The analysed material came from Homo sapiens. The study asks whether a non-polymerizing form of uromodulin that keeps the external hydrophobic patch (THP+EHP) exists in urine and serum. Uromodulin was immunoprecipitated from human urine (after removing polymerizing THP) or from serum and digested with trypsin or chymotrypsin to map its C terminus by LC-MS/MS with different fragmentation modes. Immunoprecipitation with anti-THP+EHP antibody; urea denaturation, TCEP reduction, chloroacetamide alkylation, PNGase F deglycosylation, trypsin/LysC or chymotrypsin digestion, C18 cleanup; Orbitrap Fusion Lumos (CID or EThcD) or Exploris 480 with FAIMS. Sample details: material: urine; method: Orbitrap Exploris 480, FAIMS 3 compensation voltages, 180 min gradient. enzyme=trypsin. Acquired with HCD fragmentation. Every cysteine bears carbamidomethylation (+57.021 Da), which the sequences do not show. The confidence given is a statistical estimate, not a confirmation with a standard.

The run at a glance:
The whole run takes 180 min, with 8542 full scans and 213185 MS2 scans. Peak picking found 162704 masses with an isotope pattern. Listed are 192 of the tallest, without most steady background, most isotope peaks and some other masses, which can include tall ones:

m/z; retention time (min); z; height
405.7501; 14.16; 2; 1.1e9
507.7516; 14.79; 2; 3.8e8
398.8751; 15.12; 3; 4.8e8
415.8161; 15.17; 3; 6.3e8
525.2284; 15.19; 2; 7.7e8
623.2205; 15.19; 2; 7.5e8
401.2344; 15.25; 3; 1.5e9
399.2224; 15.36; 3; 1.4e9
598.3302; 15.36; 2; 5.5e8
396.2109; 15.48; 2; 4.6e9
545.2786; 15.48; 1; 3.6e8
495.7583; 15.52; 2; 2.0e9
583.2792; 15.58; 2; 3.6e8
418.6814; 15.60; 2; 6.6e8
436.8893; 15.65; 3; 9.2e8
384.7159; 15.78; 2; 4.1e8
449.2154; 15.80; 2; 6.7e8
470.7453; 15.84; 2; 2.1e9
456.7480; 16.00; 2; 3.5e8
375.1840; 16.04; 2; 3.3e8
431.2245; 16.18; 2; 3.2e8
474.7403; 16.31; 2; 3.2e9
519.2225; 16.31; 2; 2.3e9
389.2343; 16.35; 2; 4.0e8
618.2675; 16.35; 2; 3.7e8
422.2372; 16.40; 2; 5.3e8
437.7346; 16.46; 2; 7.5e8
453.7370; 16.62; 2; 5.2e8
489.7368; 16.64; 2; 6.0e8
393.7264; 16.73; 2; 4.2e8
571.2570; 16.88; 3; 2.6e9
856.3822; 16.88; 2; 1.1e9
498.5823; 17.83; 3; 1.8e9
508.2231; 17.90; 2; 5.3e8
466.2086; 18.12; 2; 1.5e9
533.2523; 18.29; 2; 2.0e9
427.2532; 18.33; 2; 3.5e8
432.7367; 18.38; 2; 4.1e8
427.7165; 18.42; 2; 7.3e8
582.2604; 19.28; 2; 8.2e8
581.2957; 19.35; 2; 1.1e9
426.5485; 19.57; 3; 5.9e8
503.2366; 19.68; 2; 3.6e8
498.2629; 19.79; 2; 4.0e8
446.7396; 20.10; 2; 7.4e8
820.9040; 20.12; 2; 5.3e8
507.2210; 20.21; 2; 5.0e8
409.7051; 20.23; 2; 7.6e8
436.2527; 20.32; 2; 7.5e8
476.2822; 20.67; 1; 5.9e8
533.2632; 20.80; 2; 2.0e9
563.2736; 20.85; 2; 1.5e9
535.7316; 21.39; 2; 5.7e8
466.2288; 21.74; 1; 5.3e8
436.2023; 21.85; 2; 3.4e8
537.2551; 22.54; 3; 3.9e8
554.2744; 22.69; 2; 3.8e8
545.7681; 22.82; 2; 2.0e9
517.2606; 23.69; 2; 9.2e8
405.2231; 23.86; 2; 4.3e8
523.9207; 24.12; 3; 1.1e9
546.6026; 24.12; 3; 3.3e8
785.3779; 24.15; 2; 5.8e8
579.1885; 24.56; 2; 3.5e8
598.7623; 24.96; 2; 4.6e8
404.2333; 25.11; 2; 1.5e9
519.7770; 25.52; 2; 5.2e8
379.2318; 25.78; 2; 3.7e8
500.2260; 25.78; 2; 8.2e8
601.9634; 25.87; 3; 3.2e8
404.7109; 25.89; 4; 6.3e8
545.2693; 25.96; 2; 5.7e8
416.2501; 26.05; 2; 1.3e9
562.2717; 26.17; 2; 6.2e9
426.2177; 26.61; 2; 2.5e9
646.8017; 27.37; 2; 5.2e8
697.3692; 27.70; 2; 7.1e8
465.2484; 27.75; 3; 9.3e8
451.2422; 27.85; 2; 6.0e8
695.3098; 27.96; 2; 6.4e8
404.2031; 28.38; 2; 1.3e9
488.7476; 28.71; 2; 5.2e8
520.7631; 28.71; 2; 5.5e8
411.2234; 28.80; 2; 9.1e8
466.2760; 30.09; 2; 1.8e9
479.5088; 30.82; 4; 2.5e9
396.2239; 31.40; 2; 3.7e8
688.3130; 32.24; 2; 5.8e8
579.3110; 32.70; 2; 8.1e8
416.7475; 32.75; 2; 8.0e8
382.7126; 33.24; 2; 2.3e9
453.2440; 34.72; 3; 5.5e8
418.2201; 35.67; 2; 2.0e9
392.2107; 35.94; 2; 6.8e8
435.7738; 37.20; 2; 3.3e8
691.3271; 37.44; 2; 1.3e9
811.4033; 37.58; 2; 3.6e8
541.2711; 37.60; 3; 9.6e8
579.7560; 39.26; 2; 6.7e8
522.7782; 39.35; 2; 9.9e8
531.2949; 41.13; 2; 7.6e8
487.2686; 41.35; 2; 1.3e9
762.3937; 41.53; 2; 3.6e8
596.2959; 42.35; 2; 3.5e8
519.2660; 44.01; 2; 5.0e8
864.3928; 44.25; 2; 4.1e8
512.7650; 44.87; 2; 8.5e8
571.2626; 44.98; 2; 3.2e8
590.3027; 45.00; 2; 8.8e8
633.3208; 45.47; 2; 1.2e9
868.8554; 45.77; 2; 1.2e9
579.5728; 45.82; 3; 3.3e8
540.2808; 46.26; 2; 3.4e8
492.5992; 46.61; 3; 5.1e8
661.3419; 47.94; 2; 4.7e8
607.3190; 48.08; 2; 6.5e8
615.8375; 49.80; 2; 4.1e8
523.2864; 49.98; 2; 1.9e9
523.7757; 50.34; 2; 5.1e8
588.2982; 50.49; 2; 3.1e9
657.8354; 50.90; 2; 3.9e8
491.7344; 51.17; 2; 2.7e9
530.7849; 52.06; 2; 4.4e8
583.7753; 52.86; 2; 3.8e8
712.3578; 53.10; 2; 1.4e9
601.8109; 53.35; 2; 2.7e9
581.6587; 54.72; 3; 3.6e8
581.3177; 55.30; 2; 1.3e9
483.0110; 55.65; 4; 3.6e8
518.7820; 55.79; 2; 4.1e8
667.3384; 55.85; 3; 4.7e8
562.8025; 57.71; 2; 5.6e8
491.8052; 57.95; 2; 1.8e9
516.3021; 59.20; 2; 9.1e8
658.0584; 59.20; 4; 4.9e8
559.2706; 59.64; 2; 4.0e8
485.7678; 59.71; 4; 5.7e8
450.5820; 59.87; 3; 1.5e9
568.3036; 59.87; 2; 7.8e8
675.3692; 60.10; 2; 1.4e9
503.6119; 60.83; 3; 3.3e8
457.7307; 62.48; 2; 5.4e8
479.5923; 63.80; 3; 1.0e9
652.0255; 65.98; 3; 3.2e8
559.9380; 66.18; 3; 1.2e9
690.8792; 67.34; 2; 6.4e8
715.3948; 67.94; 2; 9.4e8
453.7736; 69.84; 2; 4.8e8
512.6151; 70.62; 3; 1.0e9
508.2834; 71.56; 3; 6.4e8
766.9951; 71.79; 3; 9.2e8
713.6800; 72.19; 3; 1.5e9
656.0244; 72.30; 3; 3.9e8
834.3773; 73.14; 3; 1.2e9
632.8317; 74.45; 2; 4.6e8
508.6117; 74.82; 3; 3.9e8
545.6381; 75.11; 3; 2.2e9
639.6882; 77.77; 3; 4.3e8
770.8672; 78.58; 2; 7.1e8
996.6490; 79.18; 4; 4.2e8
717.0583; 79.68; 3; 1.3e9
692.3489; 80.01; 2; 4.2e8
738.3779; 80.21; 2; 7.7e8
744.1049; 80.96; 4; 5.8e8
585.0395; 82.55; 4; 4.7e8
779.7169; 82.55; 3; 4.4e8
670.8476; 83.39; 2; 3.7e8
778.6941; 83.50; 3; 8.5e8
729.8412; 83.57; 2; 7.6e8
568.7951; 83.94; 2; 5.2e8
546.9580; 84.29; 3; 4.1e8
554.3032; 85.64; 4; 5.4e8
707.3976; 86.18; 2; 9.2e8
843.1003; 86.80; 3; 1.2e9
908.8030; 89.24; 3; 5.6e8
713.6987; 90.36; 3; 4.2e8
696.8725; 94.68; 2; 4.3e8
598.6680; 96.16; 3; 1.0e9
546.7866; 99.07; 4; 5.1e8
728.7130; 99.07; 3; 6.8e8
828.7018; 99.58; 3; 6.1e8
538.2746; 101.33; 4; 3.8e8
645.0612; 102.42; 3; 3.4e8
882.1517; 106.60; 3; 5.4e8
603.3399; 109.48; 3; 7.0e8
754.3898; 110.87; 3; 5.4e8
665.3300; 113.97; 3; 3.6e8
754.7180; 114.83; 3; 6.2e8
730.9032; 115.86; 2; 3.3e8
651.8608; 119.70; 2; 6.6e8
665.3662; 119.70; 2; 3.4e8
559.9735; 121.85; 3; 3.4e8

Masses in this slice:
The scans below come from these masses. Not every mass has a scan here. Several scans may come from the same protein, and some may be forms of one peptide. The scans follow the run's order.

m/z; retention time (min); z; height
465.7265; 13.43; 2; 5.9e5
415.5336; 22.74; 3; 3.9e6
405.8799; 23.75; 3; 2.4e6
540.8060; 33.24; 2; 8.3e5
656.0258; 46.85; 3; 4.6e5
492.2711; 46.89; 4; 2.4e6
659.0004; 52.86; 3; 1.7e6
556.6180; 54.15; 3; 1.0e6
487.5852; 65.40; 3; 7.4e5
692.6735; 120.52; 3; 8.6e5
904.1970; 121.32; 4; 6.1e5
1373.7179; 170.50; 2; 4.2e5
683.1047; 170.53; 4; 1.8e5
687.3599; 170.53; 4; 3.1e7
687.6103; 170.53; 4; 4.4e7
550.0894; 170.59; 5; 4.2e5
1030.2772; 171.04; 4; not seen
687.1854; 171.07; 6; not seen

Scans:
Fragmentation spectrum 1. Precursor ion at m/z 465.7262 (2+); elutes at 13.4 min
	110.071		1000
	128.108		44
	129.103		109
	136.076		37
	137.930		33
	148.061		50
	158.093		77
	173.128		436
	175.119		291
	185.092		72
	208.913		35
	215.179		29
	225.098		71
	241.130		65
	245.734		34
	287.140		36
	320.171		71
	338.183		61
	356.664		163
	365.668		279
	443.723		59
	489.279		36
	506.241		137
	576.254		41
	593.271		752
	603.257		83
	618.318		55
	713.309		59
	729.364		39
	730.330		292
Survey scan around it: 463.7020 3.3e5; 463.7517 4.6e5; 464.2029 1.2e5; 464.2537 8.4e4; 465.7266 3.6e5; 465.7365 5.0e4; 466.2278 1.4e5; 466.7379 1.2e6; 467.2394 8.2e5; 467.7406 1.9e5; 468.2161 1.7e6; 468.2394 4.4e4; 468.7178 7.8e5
Top candidate: SIHSAMER
ID confidence: near certain
Competing matches: none in contention
Protein: Polypeptide N-acetylgalactosaminyltransferase 18 (GALNT18, Q6P9A2)
Annotated peaks:
	110.071		1000 <imm(H)>
	128.108		44 <none>
	129.103		109 <none>
	136.076		37 <none>
	137.930		33 <none>
	148.061		50 <none>
	158.093		77 <y1-NH3>
	173.128		436 <a2>
	175.119		291 <y1>
	185.092		72 <none>
	208.913		35 <none>
	215.179		29 <none>
	225.098		71 <int(HS)>
	241.130		65 <none>
	245.734		34 <none>
	287.140		36 <none>
	320.171		71 <b3-H2O>
	338.183		61 <b3>
	356.664		163 <y6-H2O++>
	365.668		279 <y6++>
	443.723		59 <none>
	489.279		36 <none>
	506.241		137 <y4>
	576.254		41 <none>
	593.271		752 <y5>
	603.257		83 <none>
	618.318		55 <none>
	713.309		59 <y6-NH3>
	729.364		39 <none>
	730.330		292 <y6>

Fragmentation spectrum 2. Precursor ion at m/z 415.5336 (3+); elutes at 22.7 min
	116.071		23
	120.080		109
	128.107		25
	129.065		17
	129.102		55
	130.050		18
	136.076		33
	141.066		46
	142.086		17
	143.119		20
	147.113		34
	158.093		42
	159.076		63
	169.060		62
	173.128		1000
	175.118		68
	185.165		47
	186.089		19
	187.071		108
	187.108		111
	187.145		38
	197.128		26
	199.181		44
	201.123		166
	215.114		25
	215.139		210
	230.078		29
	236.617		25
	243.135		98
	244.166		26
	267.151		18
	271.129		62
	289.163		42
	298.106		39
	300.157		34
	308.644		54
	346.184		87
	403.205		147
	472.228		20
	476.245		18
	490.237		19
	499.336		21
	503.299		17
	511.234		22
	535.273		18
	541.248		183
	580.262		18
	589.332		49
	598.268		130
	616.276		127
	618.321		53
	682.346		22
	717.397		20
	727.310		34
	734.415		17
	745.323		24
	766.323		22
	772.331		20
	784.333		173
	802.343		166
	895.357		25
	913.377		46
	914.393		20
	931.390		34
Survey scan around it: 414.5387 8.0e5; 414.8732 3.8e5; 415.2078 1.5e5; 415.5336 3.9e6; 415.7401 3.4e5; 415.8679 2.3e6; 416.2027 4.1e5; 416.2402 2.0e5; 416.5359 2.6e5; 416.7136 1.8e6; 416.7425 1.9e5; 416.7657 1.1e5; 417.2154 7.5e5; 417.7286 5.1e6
Top candidate: SLLEGEGS[Dehydrated]SGGGGR
ID confidence: toss-up
Competing matches: SLLEGEGSS[Dehydrated]GGGGR (long shot)
Localization is not certain.
Protein: Keratin, type I cytoskeletal 10 (KRT10, P13645) (or a close relative), a common contaminant
Annotated peaks for the first candidate:
	116.071		23 <none>
	120.080		109 <none>
	128.107		25 <none>
	129.065		17 <none>
	129.102		55 <none>
	130.050		18 <none>
	136.076		33 <none>
	141.066		46 <none>
	142.086		17 <none>
	143.119		20 <none>
	147.113		34 <none>
	158.093		42 <y1-NH3>
	159.076		63 <int(EG-CO)>
	169.060		62 <int(EG-H2O)>
	173.128		1000 <a2>
	175.118		68 <y1>
	185.165		47 <none>
	186.089		19 <none>
	187.071		108 <int(EG)>
	187.108		111 <none>
	187.145		38 <none>
	197.128		26 <none>
	199.181		44 <none>
	201.123		166 <b2>
	215.114		25 <y2-NH3>
	215.139		210 <int(LE-CO)>
	230.078		29 <none>
	236.617		25 <y6-H2O++>
	243.135		98 <int(LE)>
	244.166		26 <none>
	267.151		18 <none>
	271.129		62 <y7-H2O++>
	289.163		42 <y3>
	298.106		39 <none>
	300.157		34 <int(LEG)>
	308.644		54 <y8++>
	346.184		87 <y4>
	403.205		147 <y5>
	472.228		20 <y6-H2O>
	476.245		18 <none>
	490.237		19 <y6>
	499.336		21 <none>
	503.299		17 <none>
	511.234		22 <none>
	535.273		18 <none>
	541.248		183 <y7-H2O>
	580.262		18 <none>
	589.332		49 <none>
	598.268		130 <y8-H2O>
	616.276		127 <y8>
	618.321		53 <none>
	682.346		22 <none>
	717.397		20 <none>
	727.310		34 <y9-H2O>
	734.415		17 <none>
	745.323		24 <y9>
	766.323		22 <none>
	772.331		20 <none>
	784.333		173 <y10-H2O>
	802.343		166 <y10>
	895.357		25 <none>
	913.377		46 <y11-H2O>
	914.393		20 <none>
	931.390		34 <y11>

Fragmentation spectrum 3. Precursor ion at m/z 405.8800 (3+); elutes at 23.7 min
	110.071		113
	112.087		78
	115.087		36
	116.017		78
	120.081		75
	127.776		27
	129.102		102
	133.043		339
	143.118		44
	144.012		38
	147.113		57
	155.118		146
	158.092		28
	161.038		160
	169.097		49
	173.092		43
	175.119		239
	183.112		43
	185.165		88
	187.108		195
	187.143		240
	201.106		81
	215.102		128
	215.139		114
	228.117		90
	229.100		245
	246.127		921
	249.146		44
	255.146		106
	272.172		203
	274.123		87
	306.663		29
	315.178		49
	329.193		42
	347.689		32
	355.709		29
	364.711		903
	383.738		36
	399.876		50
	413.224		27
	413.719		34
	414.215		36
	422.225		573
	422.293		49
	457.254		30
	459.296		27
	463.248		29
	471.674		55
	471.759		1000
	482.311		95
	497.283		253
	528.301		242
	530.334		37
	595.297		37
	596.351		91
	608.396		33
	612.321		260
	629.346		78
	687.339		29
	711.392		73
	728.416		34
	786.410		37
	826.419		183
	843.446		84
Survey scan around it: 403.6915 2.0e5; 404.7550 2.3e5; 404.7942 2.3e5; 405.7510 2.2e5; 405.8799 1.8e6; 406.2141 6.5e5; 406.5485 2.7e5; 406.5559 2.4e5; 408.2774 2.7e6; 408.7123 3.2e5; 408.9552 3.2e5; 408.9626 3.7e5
Top candidate: CLVDVNSRPR
ID confidence: near certain
Competing matches: none in contention
Protein: Polypeptide N-acetylgalactosaminyltransferase 18 (GALNT18, Q6P9A2)
Annotated peaks:
	110.071		113 <none>
	112.087		78 <imm(R-NH3)>
	115.087		36 <none>
	116.017		78 <none>
	120.081		75 <none>
	127.776		27 <none>
	129.102		102 <none>
	133.043		339 <a1>
	143.118		44 <none>
	144.012		38 <none>
	147.113		57 <none>
	155.118		146 <none>
	158.092		28 <y1-NH3>
	161.038		160 <none>
	169.097		49 <none>
	173.092		43 <none>
	175.119		239 <y1>
	183.112		43 <none>
	185.165		88 <none>
	187.108		195 <int(VD-CO)>
	187.143		240 <none>
	201.106		81 <none>
	215.102		128 <int(VD)>
	215.139		114 <none>
	228.117		90 <none>
	229.100		245 <none>
	246.127		921 <a2>
	249.146		44 <none>
	255.146		106 <y2-NH3>
	272.172		203 <y2>
	274.123		87 <b2>
	306.663		29 <y5-NH3++>
	315.178		49 <y5++>
	329.193		42 <none>
	347.689		32 <none>
	355.709		29 <y6-H2O++>
	364.711		903 <y6++>
	383.738		36 <none>
	399.876		50 <parent-H2O+++>
	413.224		27 <y7-H2O++>
	413.719		34 <none>
	414.215		36 <none>
	422.225		573 <y7++>
	422.293		49 <none>
	457.254		30 <int(VNSR)>
	459.296		27 <none>
	463.248		29 <y8-NH3++>
	471.674		55 <none>
	471.759		1000 <y8++>
	482.311		95 <none>
	497.283		253 <none>
	528.301		242 <y9++>
	530.334		37 <none>
	595.297		37 <none>
	596.351		91 <none>
	608.396		33 <none>
	612.321		260 <y5-NH3>
	629.346		78 <y5>
	687.339		29 <none>
	711.392		73 <y6-NH3>
	728.416		34 <y6>
	786.410		37 <none>
	826.419		183 <y7-NH3>
	843.446		84 <y7>

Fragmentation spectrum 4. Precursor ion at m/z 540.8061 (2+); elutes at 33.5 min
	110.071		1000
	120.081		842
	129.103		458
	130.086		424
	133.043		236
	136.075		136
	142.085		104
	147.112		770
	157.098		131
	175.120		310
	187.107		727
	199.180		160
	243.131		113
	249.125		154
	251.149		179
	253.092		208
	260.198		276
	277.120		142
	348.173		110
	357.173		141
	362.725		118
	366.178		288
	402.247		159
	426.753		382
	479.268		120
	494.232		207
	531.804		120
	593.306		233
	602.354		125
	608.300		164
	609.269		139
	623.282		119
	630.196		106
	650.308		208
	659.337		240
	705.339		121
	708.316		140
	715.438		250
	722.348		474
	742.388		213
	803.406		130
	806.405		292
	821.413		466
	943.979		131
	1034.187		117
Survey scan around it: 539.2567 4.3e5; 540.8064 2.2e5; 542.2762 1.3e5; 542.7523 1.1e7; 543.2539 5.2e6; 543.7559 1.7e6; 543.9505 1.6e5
Top candidate: LDHLENVIK
ID confidence: very likely
Competing matches: none in contention
Protein: Polypeptide N-acetylgalactosaminyltransferase 18 (GALNT18, Q6P9A2)
Annotated peaks:
	110.071		1000 <imm(H)>
	120.081		842 <none>
	129.103		458 <y1-H2O>
	130.086		424 <y1-NH3>
	133.043		236 <none>
	136.075		136 <none>
	142.085		104 <none>
	147.112		770 <y1>
	157.098		131 <none>
	175.120		310 <none>
	187.107		727 <none>
	199.180		160 <none>
	243.131		113 <none>
	249.125		154 <none>
	251.149		179 <int(HL)>
	253.092		208 <int(DH)>
	260.198		276 <y2>
	277.120		142 <none>
	348.173		110 <none>
	357.173		141 <none>
	362.725		118 <none>
	366.178		288 <b3>
	402.247		159 <none>
	426.753		382 <y7++>
	479.268		120 <b4>
	494.232		207 <none>
	531.804		120 <parent-H2O++>
	593.306		233 <none>
	602.354		125 <y5>
	608.300		164 <b5>
	609.269		139 <none>
	623.282		119 <none>
	630.196		106 <none>
	650.308		208 <none>
	659.337		240 <none>
	705.339		121 <none>
	708.316		140 <none>
	715.438		250 <y6>
	722.348		474 <b6>
	742.388		213 <none>
	803.406		130 <b7-H2O>
	806.405		292 <none>
	821.413		466 <b7>
	943.979		131 <none>
	1034.187		117 <none>

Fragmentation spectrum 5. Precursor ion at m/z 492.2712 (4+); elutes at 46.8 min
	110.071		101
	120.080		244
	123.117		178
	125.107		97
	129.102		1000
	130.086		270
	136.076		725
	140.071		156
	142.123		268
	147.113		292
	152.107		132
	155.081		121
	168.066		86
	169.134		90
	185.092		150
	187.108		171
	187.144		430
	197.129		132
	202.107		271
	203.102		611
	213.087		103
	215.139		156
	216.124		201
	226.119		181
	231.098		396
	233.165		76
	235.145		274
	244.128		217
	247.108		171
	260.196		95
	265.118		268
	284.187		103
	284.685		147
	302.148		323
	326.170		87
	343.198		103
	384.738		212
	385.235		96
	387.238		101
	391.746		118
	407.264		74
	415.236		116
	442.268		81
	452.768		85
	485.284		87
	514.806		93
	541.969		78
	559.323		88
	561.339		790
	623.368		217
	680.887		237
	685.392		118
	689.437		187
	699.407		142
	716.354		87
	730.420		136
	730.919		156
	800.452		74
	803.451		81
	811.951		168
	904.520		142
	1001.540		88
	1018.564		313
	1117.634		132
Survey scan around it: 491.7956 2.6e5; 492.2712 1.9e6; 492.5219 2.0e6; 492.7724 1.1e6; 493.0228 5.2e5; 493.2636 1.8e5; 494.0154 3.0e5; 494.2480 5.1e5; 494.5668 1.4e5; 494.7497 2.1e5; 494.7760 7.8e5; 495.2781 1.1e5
Top candidate: LTEYVDKVNSQKPGFIK
ID confidence: near certain
Competing matches: none in contention
Protein: Polypeptide N-acetylgalactosaminyltransferase 18 (GALNT18, Q6P9A2)
Annotated peaks:
	110.071		101 <none>
	120.080		244 <imm(F)>
	123.117		178 <none>
	125.107		97 <none>
	129.102		1000 <y1-H2O>
	130.086		270 <y1-NH3>
	136.076		725 <imm(Y)>
	140.071		156 <none>
	142.123		268 <none>
	147.113		292 <y1>
	152.107		132 <none>
	155.081		121 <int(PG)>
	168.066		86 <none>
	169.134		90 <none>
	185.092		150 <none>
	187.108		171 <none>
	187.144		430 <a2>
	197.129		132 <b2-H2O>
	202.107		271 <none>
	203.102		611 <int(TE-CO)>
	213.087		103 <int(TE-H2O)>
	215.139		156 <b2>
	216.124		201 <none>
	226.119		181 <none>
	231.098		396 <int(TE)>
	233.165		76 <none>
	235.145		274 <none>
	244.128		217 <int(DK)>
	247.108		171 <none>
	260.196		95 <y2>
	265.118		268 <none>
	284.187		103 <none>
	284.685		147 <none>
	302.148		323 <int(PGF)>
	326.170		87 <b3-H2O>
	343.198		103 <int(VDK)>
	384.738		212 <none>
	385.235		96 <none>
	387.238		101 <none>
	391.746		118 <none>
	407.264		74 <y3>
	415.236		116 <int(PGFI)>
	442.268		81 <int(VDKV)>
	452.768		85 <y8++>
	485.284		87 <none>
	514.806		93 <none>
	541.969		78 <none>
	559.323		88 <y10++>
	561.339		790 <y5>
	623.368		217 <y11++>
	680.887		237 <y12++>
	685.392		118 <none>
	689.437		187 <y6>
	699.407		142 <none>
	716.354		87 <none>
	730.420		136 <y13++>
	730.919		156 <y13++ M+1>
	800.452		74 <none>
	803.451		81 <none>
	811.951		168 <y14++>
	904.520		142 <y8>
	1001.540		88 <y9-NH3>
	1018.564		313 <y9>
	1117.634		132 <y10>

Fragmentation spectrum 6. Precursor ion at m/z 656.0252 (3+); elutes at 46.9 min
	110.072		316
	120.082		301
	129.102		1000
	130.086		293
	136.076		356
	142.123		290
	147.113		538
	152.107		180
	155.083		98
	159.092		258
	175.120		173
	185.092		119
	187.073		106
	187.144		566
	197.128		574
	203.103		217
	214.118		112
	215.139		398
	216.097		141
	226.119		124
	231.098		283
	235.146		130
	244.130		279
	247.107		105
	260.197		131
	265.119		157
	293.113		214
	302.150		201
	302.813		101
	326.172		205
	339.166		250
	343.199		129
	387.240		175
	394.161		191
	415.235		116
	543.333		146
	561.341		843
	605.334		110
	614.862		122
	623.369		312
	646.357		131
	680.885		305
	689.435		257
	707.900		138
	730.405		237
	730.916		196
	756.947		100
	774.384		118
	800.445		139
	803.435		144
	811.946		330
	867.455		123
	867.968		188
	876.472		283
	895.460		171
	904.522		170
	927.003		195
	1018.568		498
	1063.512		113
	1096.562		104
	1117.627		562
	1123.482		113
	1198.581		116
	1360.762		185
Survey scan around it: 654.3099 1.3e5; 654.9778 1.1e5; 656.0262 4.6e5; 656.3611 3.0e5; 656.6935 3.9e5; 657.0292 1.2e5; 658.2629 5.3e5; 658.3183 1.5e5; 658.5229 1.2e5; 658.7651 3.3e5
The same neutral mass as scan 5, at another charge and at about the same time. Shared peaks include that scan's y5, y6, y8, y9, y10, y11++, y12++ and y14++.
Top candidate: LTEYVDKVNSQKPGFIK
ID confidence: near certain
Competing matches: none in contention
Protein: Polypeptide N-acetylgalactosaminyltransferase 18 (GALNT18, Q6P9A2)
Annotated peaks:
	110.072		316 <none>
	120.082		301 <imm(F)>
	129.102		1000 <y1-H2O>
	130.086		293 <y1-NH3>
	136.076		356 <imm(Y)>
	142.123		290 <none>
	147.113		538 <y1>
	152.107		180 <none>
	155.083		98 <int(PG)>
	159.092		258 <none>
	175.120		173 <none>
	185.092		119 <none>
	187.073		106 <none>
	187.144		566 <a2>
	197.128		574 <b2-H2O>
	203.103		217 <int(TE-CO)>
	214.118		112 <int(VN)>
	215.139		398 <b2>
	216.097		141 <int(SQ)>
	226.119		124 <none>
	231.098		283 <int(TE)>
	235.146		130 <none>
	244.130		279 <int(DK)>
	247.107		105 <none>
	260.197		131 <y2>
	265.119		157 <int(EY-CO)>
	293.113		214 <int(EY)>
	302.150		201 <int(PGF)>
	302.813		101 <none>
	326.172		205 <b3-H2O>
	339.166		250 <none>
	343.199		129 <int(VDK)>
	387.240		175 <none>
	394.161		191 <int(TEY)>
	415.235		116 <int(PGFI)>
	543.333		146 <none>
	561.341		843 <y5>
	605.334		110 <none>
	614.862		122 <y11-NH3++>
	623.369		312 <y11++>
	646.357		131 <none>
	680.885		305 <y12++>
	689.435		257 <y6>
	707.900		138 <none>
	730.405		237 <none>
	730.916		196 <none>
	756.947		100 <none>
	774.384		118 <none>
	800.445		139 <none>
	803.435		144 <y14-NH3++>
	811.946		330 <y14++>
	867.455		123 <y15-H2O++>
	867.968		188 <y15-NH3++>
	876.472		283 <y15++>
	895.460		171 <none>
	904.522		170 <y8>
	927.003		195 <y16++>
	1018.568		498 <y9>
	1063.512		113 <none>
	1096.562		104 <none>
	1117.627		562 <y10>
	1123.482		113 <none>
	1198.581		116 <none>
	1360.762		185 <y12>

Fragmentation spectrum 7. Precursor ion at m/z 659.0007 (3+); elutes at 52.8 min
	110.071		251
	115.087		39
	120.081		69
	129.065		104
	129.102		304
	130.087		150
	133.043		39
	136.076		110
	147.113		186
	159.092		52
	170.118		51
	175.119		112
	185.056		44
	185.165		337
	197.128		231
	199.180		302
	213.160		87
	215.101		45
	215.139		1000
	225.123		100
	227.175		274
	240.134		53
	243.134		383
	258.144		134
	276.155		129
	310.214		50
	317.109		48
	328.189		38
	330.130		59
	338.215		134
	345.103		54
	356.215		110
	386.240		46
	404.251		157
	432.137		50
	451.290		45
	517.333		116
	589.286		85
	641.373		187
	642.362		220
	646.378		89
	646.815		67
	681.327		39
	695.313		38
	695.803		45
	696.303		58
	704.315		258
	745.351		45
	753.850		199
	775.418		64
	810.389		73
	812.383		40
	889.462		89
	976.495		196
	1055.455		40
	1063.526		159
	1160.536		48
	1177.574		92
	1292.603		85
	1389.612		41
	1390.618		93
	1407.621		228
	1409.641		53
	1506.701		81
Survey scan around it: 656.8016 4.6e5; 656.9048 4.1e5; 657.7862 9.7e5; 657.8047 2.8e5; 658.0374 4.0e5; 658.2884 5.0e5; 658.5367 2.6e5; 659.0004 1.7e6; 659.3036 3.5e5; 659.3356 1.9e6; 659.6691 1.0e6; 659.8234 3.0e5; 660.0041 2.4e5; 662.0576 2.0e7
Top candidate: EIILVDDNSSNEELKEK
ID confidence: near certain
Competing matches: none in contention
Protein: Polypeptide N-acetylgalactosaminyltransferase 18 (GALNT18, Q6P9A2)
Annotated peaks:
	110.071		251 <none>
	115.087		39 <none>
	120.081		69 <none>
	129.065		104 <none>
	129.102		304 <y1-H2O>
	130.087		150 <y1-NH3>
	133.043		39 <none>
	136.076		110 <none>
	147.113		186 <y1>
	159.092		52 <none>
	170.118		51 <none>
	175.119		112 <none>
	185.056		44 <none>
	185.165		337 <int(LV-CO)>
	197.128		231 <none>
	199.180		302 <int(II-CO)>
	213.160		87 <int(LV)>
	215.101		45 <int(VD)>
	215.139		1000 <a2>
	225.123		100 <b2-H2O>
	227.175		274 <int(II)>
	240.134		53 <none>
	243.134		383 <b2>
	258.144		134 <y2-H2O>
	276.155		129 <y2>
	310.214		50 <none>
	317.109		48 <int(DNS)>
	328.189		38 <int(LVD)>
	330.130		59 <int(VDD)>
	338.215		134 <none>
	345.103		54 <int(DDN)>
	356.215		110 <b3>
	386.240		46 <y3-H2O>
	404.251		157 <y3>
	432.137		50 <int(DDNS)>
	451.290		45 <b4-H2O>
	517.333		116 <y4>
	589.286		85 <y10++>
	641.373		187 <none>
	642.362		220 <none>
	646.378		89 <y5>
	646.815		67 <none>
	681.327		39 <none>
	695.313		38 <y12-H2O++>
	695.803		45 <y12-NH3++>
	696.303		58 <y12-NH3++ M+1>
	704.315		258 <y12++>
	745.351		45 <none>
	753.850		199 <y13++>
	775.418		64 <y6>
	810.389		73 <y14++>
	812.383		40 <none>
	889.462		89 <y7>
	976.495		196 <y8>
	1055.455		40 <none>
	1063.526		159 <y9>
	1160.536		48 <y10-NH3>
	1177.574		92 <y10>
	1292.603		85 <y11>
	1389.612		41 <y12-H2O>
	1390.618		93 <none>
	1407.621		228 <y12>
	1409.641		53 <none>
	1506.701		81 <y13>

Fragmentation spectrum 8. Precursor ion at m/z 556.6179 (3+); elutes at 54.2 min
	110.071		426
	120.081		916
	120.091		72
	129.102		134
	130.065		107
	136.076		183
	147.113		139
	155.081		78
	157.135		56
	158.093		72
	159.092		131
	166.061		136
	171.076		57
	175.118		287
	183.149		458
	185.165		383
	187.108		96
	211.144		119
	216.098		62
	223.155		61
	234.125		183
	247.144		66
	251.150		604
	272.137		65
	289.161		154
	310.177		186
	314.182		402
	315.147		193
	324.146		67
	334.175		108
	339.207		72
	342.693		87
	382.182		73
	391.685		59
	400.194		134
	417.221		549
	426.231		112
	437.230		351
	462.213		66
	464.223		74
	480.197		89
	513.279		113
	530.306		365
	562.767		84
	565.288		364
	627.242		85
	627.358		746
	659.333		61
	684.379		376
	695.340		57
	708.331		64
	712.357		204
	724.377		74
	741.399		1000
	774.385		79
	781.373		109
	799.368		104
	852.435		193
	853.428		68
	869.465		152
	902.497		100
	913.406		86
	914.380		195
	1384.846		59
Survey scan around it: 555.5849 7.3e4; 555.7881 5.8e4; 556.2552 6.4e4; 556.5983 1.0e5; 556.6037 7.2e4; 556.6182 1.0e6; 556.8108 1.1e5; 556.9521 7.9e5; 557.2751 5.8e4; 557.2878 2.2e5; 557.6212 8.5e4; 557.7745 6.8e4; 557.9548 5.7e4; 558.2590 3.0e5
Top candidate: LHWQFSQGGPIQNR
ID confidence: near certain
Competing matches: none in contention
Protein: Polypeptide N-acetylgalactosaminyltransferase 18 (GALNT18, Q6P9A2)
Annotated peaks:
	110.071		426 <imm(H)>
	120.081		916 <imm(F)>
	120.091		72 <none>
	129.102		134 <none>
	130.065		107 <none>
	136.076		183 <none>
	147.113		139 <none>
	155.081		78 <int(GP)>
	157.135		56 <none>
	158.093		72 <y1-NH3>
	159.092		131 <imm(W)>
	166.061		136 <none>
	171.076		57 <none>
	175.118		287 <y1>
	183.149		458 <int(PI-CO)>
	185.165		383 <none>
	187.108		96 <none>
	211.144		119 <int(PI)>
	216.098		62 <int(SQ)>
	223.155		61 <a2>
	234.125		183 <none>
	247.144		66 <none>
	251.150		604 <b2>
	272.137		65 <y2-NH3>
	289.161		154 <y2>
	310.177		186 <none>
	314.182		402 <y5++>
	315.147		193 <int(WQ)>
	324.146		67 <int(HW)>
	334.175		108 <none>
	339.207		72 <none>
	342.693		87 <y6++>
	382.182		73 <none>
	391.685		59 <b6-NH3++>
	400.194		134 <b6++>
	417.221		549 <y3>
	426.231		112 <none>
	437.230		351 <b3>
	462.213		66 <int(WQF)>
	464.223		74 <b7++>
	480.197		89 <none>
	513.279		113 <y4-NH3>
	530.306		365 <y4>
	562.767		84 <none>
	565.288		364 <b4>
	627.242		85 <none>
	627.358		746 <y5>
	659.333		61 <none>
	684.379		376 <y6>
	695.340		57 <none>
	708.331		64 <none>
	712.357		204 <b5>
	724.377		74 <y7-NH3>
	741.399		1000 <y7>
	774.385		79 <none>
	781.373		109 <b6-H2O>
	799.368		104 <none>
	852.435		193 <y8-NH3>
	853.428		68 <none>
	869.465		152 <y8>
	902.497		100 <none>
	913.406		86 <none>
	914.380		195 <none>
	1384.846		59 <none>

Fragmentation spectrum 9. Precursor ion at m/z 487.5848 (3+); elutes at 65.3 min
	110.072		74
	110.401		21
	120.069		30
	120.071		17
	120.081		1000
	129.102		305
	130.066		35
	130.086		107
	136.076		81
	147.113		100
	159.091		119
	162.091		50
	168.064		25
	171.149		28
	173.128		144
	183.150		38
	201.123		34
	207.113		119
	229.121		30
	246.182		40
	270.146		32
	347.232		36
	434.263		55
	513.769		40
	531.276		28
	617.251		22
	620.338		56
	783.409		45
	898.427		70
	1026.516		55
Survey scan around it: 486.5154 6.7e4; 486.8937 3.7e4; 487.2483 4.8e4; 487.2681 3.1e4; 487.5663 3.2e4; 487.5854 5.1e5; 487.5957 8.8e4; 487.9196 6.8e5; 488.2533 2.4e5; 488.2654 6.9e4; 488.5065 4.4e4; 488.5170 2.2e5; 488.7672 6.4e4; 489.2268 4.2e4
Top candidate: FSSLKDYWSTVK
ID confidence: near certain
Competing matches: none in contention
Protein: Apolipoprotein C-III (APOC3, P02656)
Annotated peaks:
	110.072		74 <none>
	110.401		21 <none>
	120.069		30 <none>
	120.071		17 <none>
	120.081		1000 <imm(F)>
	129.102		305 <y1-H2O>
	130.066		35 <none>
	130.086		107 <y1-NH3>
	136.076		81 <imm(Y)>
	147.113		100 <y1>
	159.091		119 <imm(W)>
	162.091		50 <none>
	168.064		25 <none>
	171.149		28 <none>
	173.128		144 <int(SL-CO)>
	183.150		38 <none>
	201.123		34 <int(SL)>
	207.113		119 <a2>
	229.121		30 <none>
	246.182		40 <y2>
	270.146		32 <none>
	347.232		36 <y3>
	434.263		55 <y4>
	513.769		40 <y8++>
	531.276		28 <none>
	617.251		22 <none>
	620.338		56 <y5>
	783.409		45 <y6>
	898.427		70 <y7>
	1026.516		55 <y8>

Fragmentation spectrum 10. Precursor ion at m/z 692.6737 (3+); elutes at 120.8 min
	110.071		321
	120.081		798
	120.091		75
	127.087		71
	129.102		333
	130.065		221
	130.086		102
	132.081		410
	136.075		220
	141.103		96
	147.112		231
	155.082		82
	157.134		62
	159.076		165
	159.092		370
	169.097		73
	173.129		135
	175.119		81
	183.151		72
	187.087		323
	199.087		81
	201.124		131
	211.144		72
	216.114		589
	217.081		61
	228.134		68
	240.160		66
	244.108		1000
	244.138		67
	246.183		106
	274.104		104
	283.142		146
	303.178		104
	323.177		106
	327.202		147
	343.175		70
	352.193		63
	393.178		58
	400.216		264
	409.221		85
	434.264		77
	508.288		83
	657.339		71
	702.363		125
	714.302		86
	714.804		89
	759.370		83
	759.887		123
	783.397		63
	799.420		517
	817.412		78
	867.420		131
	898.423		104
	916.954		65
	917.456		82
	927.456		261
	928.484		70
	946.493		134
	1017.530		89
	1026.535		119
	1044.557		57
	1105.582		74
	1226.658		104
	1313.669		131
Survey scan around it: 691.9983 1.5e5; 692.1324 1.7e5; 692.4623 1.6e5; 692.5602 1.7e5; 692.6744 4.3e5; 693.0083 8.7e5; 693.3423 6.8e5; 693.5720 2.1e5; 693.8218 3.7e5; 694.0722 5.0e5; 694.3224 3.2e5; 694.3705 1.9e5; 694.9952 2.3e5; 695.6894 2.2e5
Relative to scan 9, this peptide measures about 615.27 Da heavier. Shared peaks include scan 9's y1, y2, y4, y6, y7 and y8.
Top candidate: GWVTDGFSSLKDYWSTVK
ID confidence: near certain
Competing matches: none in contention
Protein: Apolipoprotein C-III (APOC3, P02656)
Annotated peaks:
	110.071		321 <none>
	120.081		798 <imm(F)>
	120.091		75 <none>
	127.087		71 <none>
	129.102		333 <y1-H2O>
	130.065		221 <none>
	130.086		102 <y1-NH3>
	132.081		410 <none>
	136.075		220 <imm(Y)>
	141.103		96 <none>
	147.112		231 <y1>
	155.082		82 <none>
	157.134		62 <none>
	159.076		165 <none>
	159.092		370 <imm(W)>
	169.097		73 <none>
	173.129		135 <int(VT-CO)>
	175.119		81 <none>
	183.151		72 <none>
	187.087		323 <none>
	199.087		81 <none>
	201.124		131 <int(VT)>
	211.144		72 <none>
	216.114		589 <a2>
	217.081		61 <int(TD)>
	228.134		68 <none>
	240.160		66 <none>
	244.108		1000 <b2>
	244.138		67 <none>
	246.183		106 <y2>
	274.104		104 <int(TDG)>
	283.142		146 <none>
	303.178		104 <none>
	323.177		106 <none>
	327.202		147 <none>
	343.175		70 <b3>
	352.193		63 <none>
	393.178		58 <none>
	400.216		264 <none>
	409.221		85 <none>
	434.264		77 <y4>
	508.288		83 <none>
	657.339		71 <y11++>
	702.363		125 <none>
	714.302		86 <none>
	714.804		89 <none>
	759.370		83 <y13++>
	759.887		123 <none>
	783.397		63 <y6>
	799.420		517 <none>
	817.412		78 <none>
	867.420		131 <y15++>
	898.423		104 <y7>
	916.954		65 <y16++>
	917.456		82 <y16++ M+1>
	927.456		261 <none>
	928.484		70 <none>
	946.493		134 <none>
	1017.530		89 <none>
	1026.535		119 <y8>
	1044.557		57 <none>
	1105.582		74 <none>
	1226.658		104 <y10>
	1313.669		131 <y11>

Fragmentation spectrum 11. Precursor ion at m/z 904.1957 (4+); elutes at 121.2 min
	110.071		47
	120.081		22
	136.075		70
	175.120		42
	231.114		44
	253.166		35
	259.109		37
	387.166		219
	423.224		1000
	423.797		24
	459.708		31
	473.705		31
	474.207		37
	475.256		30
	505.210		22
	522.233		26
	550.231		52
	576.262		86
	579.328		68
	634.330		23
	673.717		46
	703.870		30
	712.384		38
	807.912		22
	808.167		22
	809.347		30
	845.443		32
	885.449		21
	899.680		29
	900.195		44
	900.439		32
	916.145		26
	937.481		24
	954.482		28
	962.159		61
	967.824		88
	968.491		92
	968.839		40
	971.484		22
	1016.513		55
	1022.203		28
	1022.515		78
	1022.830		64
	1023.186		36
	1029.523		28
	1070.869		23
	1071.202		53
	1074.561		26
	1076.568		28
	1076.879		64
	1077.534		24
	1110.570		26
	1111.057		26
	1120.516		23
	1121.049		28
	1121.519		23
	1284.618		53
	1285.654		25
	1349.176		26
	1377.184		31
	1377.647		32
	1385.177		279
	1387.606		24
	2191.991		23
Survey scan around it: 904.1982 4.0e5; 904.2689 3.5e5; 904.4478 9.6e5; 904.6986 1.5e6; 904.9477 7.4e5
Top candidate: [Gln->pyro-Glu]-QFQYYGYNAYLSDRLPLDRPLPDLRPSGCR
ID confidence: very likely
Competing matches: none in contention
Protein: Polypeptide N-acetylgalactosaminyltransferase 18 (GALNT18, Q6P9A2)
Annotated peaks:
	110.071		47 <none>
	120.081		22 <imm(F)>
	136.075		70 <imm(Y)>
	175.120		42 <y1>
	231.114		44 <a2>
	253.166		35 <none>
	259.109		37 <b2>
	387.166		219 <b3>
	423.224		1000 <y7++>
	423.797		24 <none>
	459.708		31 <none>
	473.705		31 <none>
	474.207		37 <none>
	475.256		30 <y12+++>
	505.210		22 <none>
	522.233		26 <a4>
	550.231		52 <b4>
	576.262		86 <y5>
	579.328		68 <int(PLDRP)>
	634.330		23 <y11++>
	673.717		46 <none>
	703.870		30 <y12-NH3++>
	712.384		38 <y12++>
	807.912		22 <none>
	808.167		22 <none>
	809.347		30 <none>
	845.443		32 <y7>
	885.449		21 <b22+++>
	899.680		29 <parent-H2O++++>
	900.195		44 <none>
	900.439		32 <none>
	916.145		26 <none>
	937.481		24 <none>
	954.482		28 <none>
	962.159		61 <none>
	967.824		88 <y25+++>
	968.491		92 <none>
	968.839		40 <none>
	971.484		22 <none>
	1016.513		55 <none>
	1022.203		28 <y26+++>
	1022.515		78 <none>
	1022.830		64 <none>
	1023.186		36 <none>
	1029.523		28 <none>
	1070.869		23 <none>
	1071.202		53 <none>
	1074.561		26 <none>
	1076.568		28 <none>
	1076.879		64 <none>
	1077.534		24 <none>
	1110.570		26 <y19++>
	1111.057		26 <none>
	1120.516		23 <none>
	1121.049		28 <none>
	1121.519		23 <none>
	1284.618		53 <none>
	1285.654		25 <none>
	1349.176		26 <none>
	1377.184		31 <none>
	1377.647		32 <none>
	1385.177		279 <b23++>
	1387.606		24 <none>
	2191.991		23 <none>

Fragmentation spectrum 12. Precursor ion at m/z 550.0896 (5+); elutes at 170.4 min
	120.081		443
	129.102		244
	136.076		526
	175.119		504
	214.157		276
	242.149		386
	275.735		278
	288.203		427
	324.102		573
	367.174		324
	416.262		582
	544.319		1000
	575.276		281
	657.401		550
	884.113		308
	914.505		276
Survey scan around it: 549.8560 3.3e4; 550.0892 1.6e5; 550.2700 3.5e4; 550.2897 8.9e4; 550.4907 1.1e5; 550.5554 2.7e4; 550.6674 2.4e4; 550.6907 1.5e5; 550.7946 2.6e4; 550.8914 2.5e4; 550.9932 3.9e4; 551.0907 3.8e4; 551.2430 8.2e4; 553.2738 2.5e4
Top candidate: YCVQLSQIQAQISALEEQLQQIR
ID confidence: very likely
Competing matches: none in contention
Protein: Keratin, type I cytoskeletal 10 (KRT10, P13645) (or a close relative), a common contaminant
Annotated peaks:
	120.081		443 <none>
	129.102		244 <none>
	136.076		526 <imm(Y)>
	175.119		504 <y1>
	214.157		276 <int(QL-CO)>
	242.149		386 <int(QL)>
	275.735		278 <none>
	288.203		427 <y2>
	324.102		573 <b2>
	367.174		324 <none>
	416.262		582 <y3>
	544.319		1000 <y4>
	575.276		281 <none>
	657.401		550 <y5>
	884.113		308 <none>
	914.505		276 <y7>

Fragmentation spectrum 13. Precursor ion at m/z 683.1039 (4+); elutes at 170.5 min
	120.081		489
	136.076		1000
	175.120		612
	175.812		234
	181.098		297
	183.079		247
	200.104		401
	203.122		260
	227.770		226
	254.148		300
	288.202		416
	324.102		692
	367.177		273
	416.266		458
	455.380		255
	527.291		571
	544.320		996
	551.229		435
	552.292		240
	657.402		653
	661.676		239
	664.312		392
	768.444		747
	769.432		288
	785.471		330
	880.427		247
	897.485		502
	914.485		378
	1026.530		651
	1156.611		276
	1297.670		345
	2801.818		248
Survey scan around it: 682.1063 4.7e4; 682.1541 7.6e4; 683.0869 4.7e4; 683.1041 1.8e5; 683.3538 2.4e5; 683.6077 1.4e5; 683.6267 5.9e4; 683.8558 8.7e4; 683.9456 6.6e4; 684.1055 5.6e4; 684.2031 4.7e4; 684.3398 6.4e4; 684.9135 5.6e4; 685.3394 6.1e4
Top candidate: unidentified

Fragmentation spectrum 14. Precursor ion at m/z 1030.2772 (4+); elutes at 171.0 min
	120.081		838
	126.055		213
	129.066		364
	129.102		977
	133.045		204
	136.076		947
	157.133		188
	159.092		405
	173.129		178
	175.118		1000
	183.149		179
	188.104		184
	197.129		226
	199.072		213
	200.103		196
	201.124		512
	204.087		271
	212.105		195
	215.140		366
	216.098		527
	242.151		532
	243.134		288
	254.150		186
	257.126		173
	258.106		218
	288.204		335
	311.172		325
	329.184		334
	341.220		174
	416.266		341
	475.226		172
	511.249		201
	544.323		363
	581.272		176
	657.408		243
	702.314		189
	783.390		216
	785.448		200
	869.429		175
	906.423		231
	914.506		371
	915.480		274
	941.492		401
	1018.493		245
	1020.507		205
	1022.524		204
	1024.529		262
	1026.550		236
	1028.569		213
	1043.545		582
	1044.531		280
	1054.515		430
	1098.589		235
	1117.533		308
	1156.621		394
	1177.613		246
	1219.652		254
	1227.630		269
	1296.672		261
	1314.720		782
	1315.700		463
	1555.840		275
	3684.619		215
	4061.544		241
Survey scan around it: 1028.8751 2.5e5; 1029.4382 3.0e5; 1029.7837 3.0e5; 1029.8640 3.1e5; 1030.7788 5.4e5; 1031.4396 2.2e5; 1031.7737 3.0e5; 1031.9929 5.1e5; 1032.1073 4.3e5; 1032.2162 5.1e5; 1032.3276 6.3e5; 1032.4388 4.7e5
Relative to scan 12, this peptide measures about 1371.67 Da heavier. The peaks in common include scan 12's y1, y2, y3, y4, y5 and y7.
Top candidate: QSLEASLAETEGRYCVQLSQIQAQISALEEQLQQIR
ID confidence: very likely
Competing matches: none in contention
Protein: Keratin, type I cytoskeletal 10 (KRT10, P13645) (or a close relative), a common contaminant
Annotated peaks:
	120.081		838 <none>
	126.055		213 <none>
	129.066		364 <none>
	129.102		977 <none>
	133.045		204 <imm(C(cam))>
	136.076		947 <imm(Y)>
	157.133		188 <none>
	159.092		405 <none>
	173.129		178 <int(SL-CO)>
	175.118		1000 <y1>
	183.149		179 <none>
	188.104		184 <a2>
	197.129		226 <none>
	199.072		213 <b2-NH3>
	200.103		196 <int(QA)>
	201.124		512 <int(SL)>
	204.087		271 <none>
	212.105		195 <none>
	215.140		366 <int(LE-CO)>
	216.098		527 <b2>
	242.151		532 <int(QL)>
	243.134		288 <int(LE)>
	254.150		186 <none>
	257.126		173 <int(QQ)>
	258.106		218 <int(EQ)>
	288.204		335 <y2>
	311.172		325 <b3-H2O>
	329.184		334 <b3>
	341.220		174 <int(VQL)>
	416.266		341 <y3>
	475.226		172 <none>
	511.249		201 <b5-H2O>
	544.323		363 <y4>
	581.272		176 <none>
	657.408		243 <y5>
	702.314		189 <none>
	783.390		216 <b8-NH3>
	785.448		200 <y6>
	869.429		175 <none>
	906.423		231 <none>
	914.506		371 <y7>
	915.480		274 <none>
	941.492		401 <none>
	1018.493		245 <b18++>
	1020.507		205 <none>
	1022.524		204 <none>
	1024.529		262 <none>
	1026.550		236 <none>
	1028.569		213 <none>
	1043.545		582 <y8>
	1044.531		280 <none>
	1054.515		430 <none>
	1098.589		235 <y19++>
	1117.533		308 <b20-NH3++>
	1156.621		394 <y9>
	1177.613		246 <none>
	1219.652		254 <none>
	1227.630		269 <none>
	1296.672		261 <y11-H2O>
	1314.720		782 <y11>
	1315.700		463 <none>
	1555.840		275 <y13>
	3684.619		215 <none>
	4061.544		241 <none>

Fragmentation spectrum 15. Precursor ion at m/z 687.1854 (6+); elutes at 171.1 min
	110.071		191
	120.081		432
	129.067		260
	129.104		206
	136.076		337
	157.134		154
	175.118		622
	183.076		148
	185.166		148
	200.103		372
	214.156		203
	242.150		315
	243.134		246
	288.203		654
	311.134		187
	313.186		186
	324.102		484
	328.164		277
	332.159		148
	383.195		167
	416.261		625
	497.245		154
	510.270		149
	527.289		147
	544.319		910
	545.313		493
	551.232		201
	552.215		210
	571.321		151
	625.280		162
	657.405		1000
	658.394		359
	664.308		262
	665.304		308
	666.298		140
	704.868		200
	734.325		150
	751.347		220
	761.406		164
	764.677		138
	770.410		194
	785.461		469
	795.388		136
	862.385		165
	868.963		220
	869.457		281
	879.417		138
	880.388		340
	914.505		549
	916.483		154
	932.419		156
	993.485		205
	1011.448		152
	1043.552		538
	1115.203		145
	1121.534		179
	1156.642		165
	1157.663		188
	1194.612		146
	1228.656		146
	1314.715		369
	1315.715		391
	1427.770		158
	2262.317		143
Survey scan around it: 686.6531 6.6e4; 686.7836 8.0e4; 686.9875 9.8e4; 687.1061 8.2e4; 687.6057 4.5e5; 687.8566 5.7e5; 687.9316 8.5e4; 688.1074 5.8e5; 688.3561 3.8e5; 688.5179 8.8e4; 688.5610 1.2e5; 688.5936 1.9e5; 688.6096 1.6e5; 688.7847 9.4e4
The same neutral mass as scan 14, in a different charge state and at about the same time. Shared peaks include that scan's y3, y4, y5, y6, y7, y8, y9 and y11.
Top candidate: QSLEASLAETEGRYCVQLSQIQAQISALEEQLQQIR
ID confidence: very likely
Competing matches: none in contention
Protein: Keratin, type I cytoskeletal 10 (KRT10, P13645) (or a close relative), a common contaminant
Annotated peaks:
	110.071		191 <none>
	120.081		432 <none>
	129.067		260 <none>
	129.104		206 <none>
	136.076		337 <imm(Y)>
	157.134		154 <none>
	175.118		622 <y1>
	183.076		148 <none>
	185.166		148 <none>
	200.103		372 <int(QA)>
	214.156		203 <int(QL-CO)>
	242.150		315 <int(QL)>
	243.134		246 <int(LE)>
	288.203		654 <y2>
	311.134		187 <none>
	313.186		186 <int(IQA)>
	324.102		484 <int(YC)>
	328.164		277 <int(QAQ)>
	332.159		148 <none>
	383.195		167 <none>
	416.261		625 <y3>
	497.245		154 <none>
	510.270		149 <none>
	527.289		147 <y4-NH3>
	544.319		910 <y4>
	545.313		493 <none>
	551.232		201 <none>
	552.215		210 <none>
	571.321		151 <none>
	625.280		162 <none>
	657.405		1000 <y5>
	658.394		359 <none>
	664.308		262 <none>
	665.304		308 <none>
	666.298		140 <none>
	704.868		200 <none>
	734.325		150 <none>
	751.347		220 <none>
	761.406		164 <none>
	764.677		138 <none>
	770.410		194 <none>
	785.461		469 <y6>
	795.388		136 <none>
	862.385		165 <none>
	868.963		220 <y15-H2O++>
	869.457		281 <y15-NH3++>
	879.417		138 <none>
	880.388		340 <none>
	914.505		549 <y7>
	916.483		154 <none>
	932.419		156 <none>
	993.485		205 <none>
	1011.448		152 <none>
	1043.552		538 <y8>
	1115.203		145 <none>
	1121.534		179 <none>
	1156.642		165 <y9>
	1157.663		188 <none>
	1194.612		146 <none>
	1228.656		146 <none>
	1314.715		369 <y11>
	1315.715		391 <y11 M+1>
	1427.770		158 <y12>
	2262.317		143 <none>

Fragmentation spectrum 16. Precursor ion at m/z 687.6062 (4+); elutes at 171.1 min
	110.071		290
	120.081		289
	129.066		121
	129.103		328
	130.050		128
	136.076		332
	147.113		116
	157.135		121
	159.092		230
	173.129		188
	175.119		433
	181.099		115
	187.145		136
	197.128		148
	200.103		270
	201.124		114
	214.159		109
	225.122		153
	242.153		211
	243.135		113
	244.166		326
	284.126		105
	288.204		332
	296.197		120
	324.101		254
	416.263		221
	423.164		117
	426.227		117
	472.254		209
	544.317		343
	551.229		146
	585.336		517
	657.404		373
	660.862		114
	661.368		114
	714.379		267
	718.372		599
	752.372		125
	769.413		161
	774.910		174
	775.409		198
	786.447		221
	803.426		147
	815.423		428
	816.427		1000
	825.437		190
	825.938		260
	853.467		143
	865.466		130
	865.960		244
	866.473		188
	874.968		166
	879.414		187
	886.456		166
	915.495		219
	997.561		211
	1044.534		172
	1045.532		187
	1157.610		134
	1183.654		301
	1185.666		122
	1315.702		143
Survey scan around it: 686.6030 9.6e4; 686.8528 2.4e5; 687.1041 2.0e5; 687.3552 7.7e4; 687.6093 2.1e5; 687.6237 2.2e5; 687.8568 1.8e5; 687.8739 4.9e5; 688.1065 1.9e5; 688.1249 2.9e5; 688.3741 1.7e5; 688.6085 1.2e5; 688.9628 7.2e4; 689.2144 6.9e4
Against scan 12, this peptide measures about 0.98 Da heavier. Shared peaks include that scan's b2, y1, y2, y3, y4 and y5. Moved by the same mass: that scan's y7 to 915.495.
Top candidate: YCVQLSQIQAQISALEEQ[Deamidated]LQQIR
ID confidence: near certain
Competing matches: none in contention
Protein: Keratin, type I cytoskeletal 10 (KRT10, P13645) (or a close relative), a common contaminant
Annotated peaks:
	110.071		290 <none>
	120.081		289 <none>
	129.066		121 <none>
	129.103		328 <none>
	130.050		128 <none>
	136.076		332 <imm(Y)>
	147.113		116 <none>
	157.135		121 <none>
	159.092		230 <none>
	173.129		188 <none>
	175.119		433 <y1>
	181.099		115 <none>
	187.145		136 <none>
	197.128		148 <none>
	200.103		270 <none>
	201.124		114 <none>
	214.159		109 <none>
	225.122		153 <none>
	242.153		211 <none>
	243.135		113 <none>
	244.166		326 <none>
	284.126		105 <none>
	288.204		332 <y2>
	296.197		120 <none>
	324.101		254 <b2>
	416.263		221 <y3>
	423.164		117 <b3>
	426.227		117 <none>
	472.254		209 <none>
	544.317		343 <y4>
	551.229		146 <b4>
	585.336		517 <none>
	657.404		373 <y5>
	660.862		114 <none>
	661.368		114 <none>
	714.379		267 <none>
	718.372		599 <none>
	752.372		125 <none>
	769.413		161 <y6-NH3>
	774.910		174 <none>
	775.409		198 <none>
	786.447		221 <y6>
	803.426		147 <none>
	815.423		428 <none>
	816.427		1000 <none>
	825.437		190 <none>
	825.938		260 <none>
	853.467		143 <none>
	865.466		130 <none>
	865.960		244 <none>
	866.473		188 <none>
	874.968		166 <none>
	879.414		187 <b7>
	886.456		166 <none>
	915.495		219 <y7>
	997.561		211 <none>
	1044.534		172 <y8>
	1045.532		187 <y8 M+1>
	1157.610		134 <y9>
	1183.654		301 <none>
	1185.666		122 <none>
	1315.702		143 <y11>

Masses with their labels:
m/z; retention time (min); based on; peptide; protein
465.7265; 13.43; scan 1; SIHSAMER; GALNT18
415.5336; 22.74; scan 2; SLLEGEGS[Dehydrated]SGGGGR (site uncertain); KRT10 (or a close relative), a contaminant
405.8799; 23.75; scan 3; CLVDVNSRPR; GALNT18
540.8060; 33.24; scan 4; LDHLENVIK; GALNT18
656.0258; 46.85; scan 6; LTEYVDKVNSQKPGFIK; GALNT18
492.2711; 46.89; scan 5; LTEYVDKVNSQKPGFIK; GALNT18
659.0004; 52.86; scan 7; EIILVDDNSSNEELKEK; GALNT18
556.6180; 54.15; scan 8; LHWQFSQGGPIQNR; GALNT18
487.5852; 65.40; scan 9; FSSLKDYWSTVK; APOC3
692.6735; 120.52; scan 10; GWVTDGFSSLKDYWSTVK; APOC3
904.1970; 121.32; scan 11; [Gln->pyro-Glu]-QFQYYGYNAYLSDRLPLDRPLPDLRPSGCR; GALNT18
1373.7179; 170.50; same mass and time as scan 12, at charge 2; YCVQLSQIQAQISALEEQLQQIR; KRT10 (or a close relative), a contaminant
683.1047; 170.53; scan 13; unassigned; -
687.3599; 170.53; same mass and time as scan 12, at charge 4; YCVQLSQIQAQISALEEQLQQIR; KRT10 (or a close relative), a contaminant
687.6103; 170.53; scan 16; YCVQLSQIQAQISALEEQ[Deamidated]LQQIR; KRT10 (or a close relative), a contaminant
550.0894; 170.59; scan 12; YCVQLSQIQAQISALEEQLQQIR; KRT10 (or a close relative), a contaminant
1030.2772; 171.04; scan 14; QSLEASLAETEGRYCVQLSQIQAQISALEEQLQQIR; KRT10 (or a close relative), a contaminant
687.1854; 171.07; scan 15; QSLEASLAETEGRYCVQLSQIQAQISALEEQLQQIR; KRT10 (or a close relative), a contaminant

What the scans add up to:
- Scans 1, 3, 4, 5, 6, 7, 8 and 11: 7 peptides of Polypeptide N-acetylgalactosaminyltransferase 18 (GALNT18, Q6P9A2). These scans cover residues 66-74, 116-145, 173-180, 188-221, 530-539 and 553-566 of its 607 residues.
- Scans 2, 12, 14, 15 and 16: 3 peptides of Keratin, type I cytoskeletal 10 (KRT10, P13645), a common contaminant. These scans cover residues 387-422 and 451-464 of its 584 residues.
- Scans 9 and 10: 2 peptides of Apolipoprotein C-III (APOC3, P02656). These scans cover residues 61-78 of its 99 residues.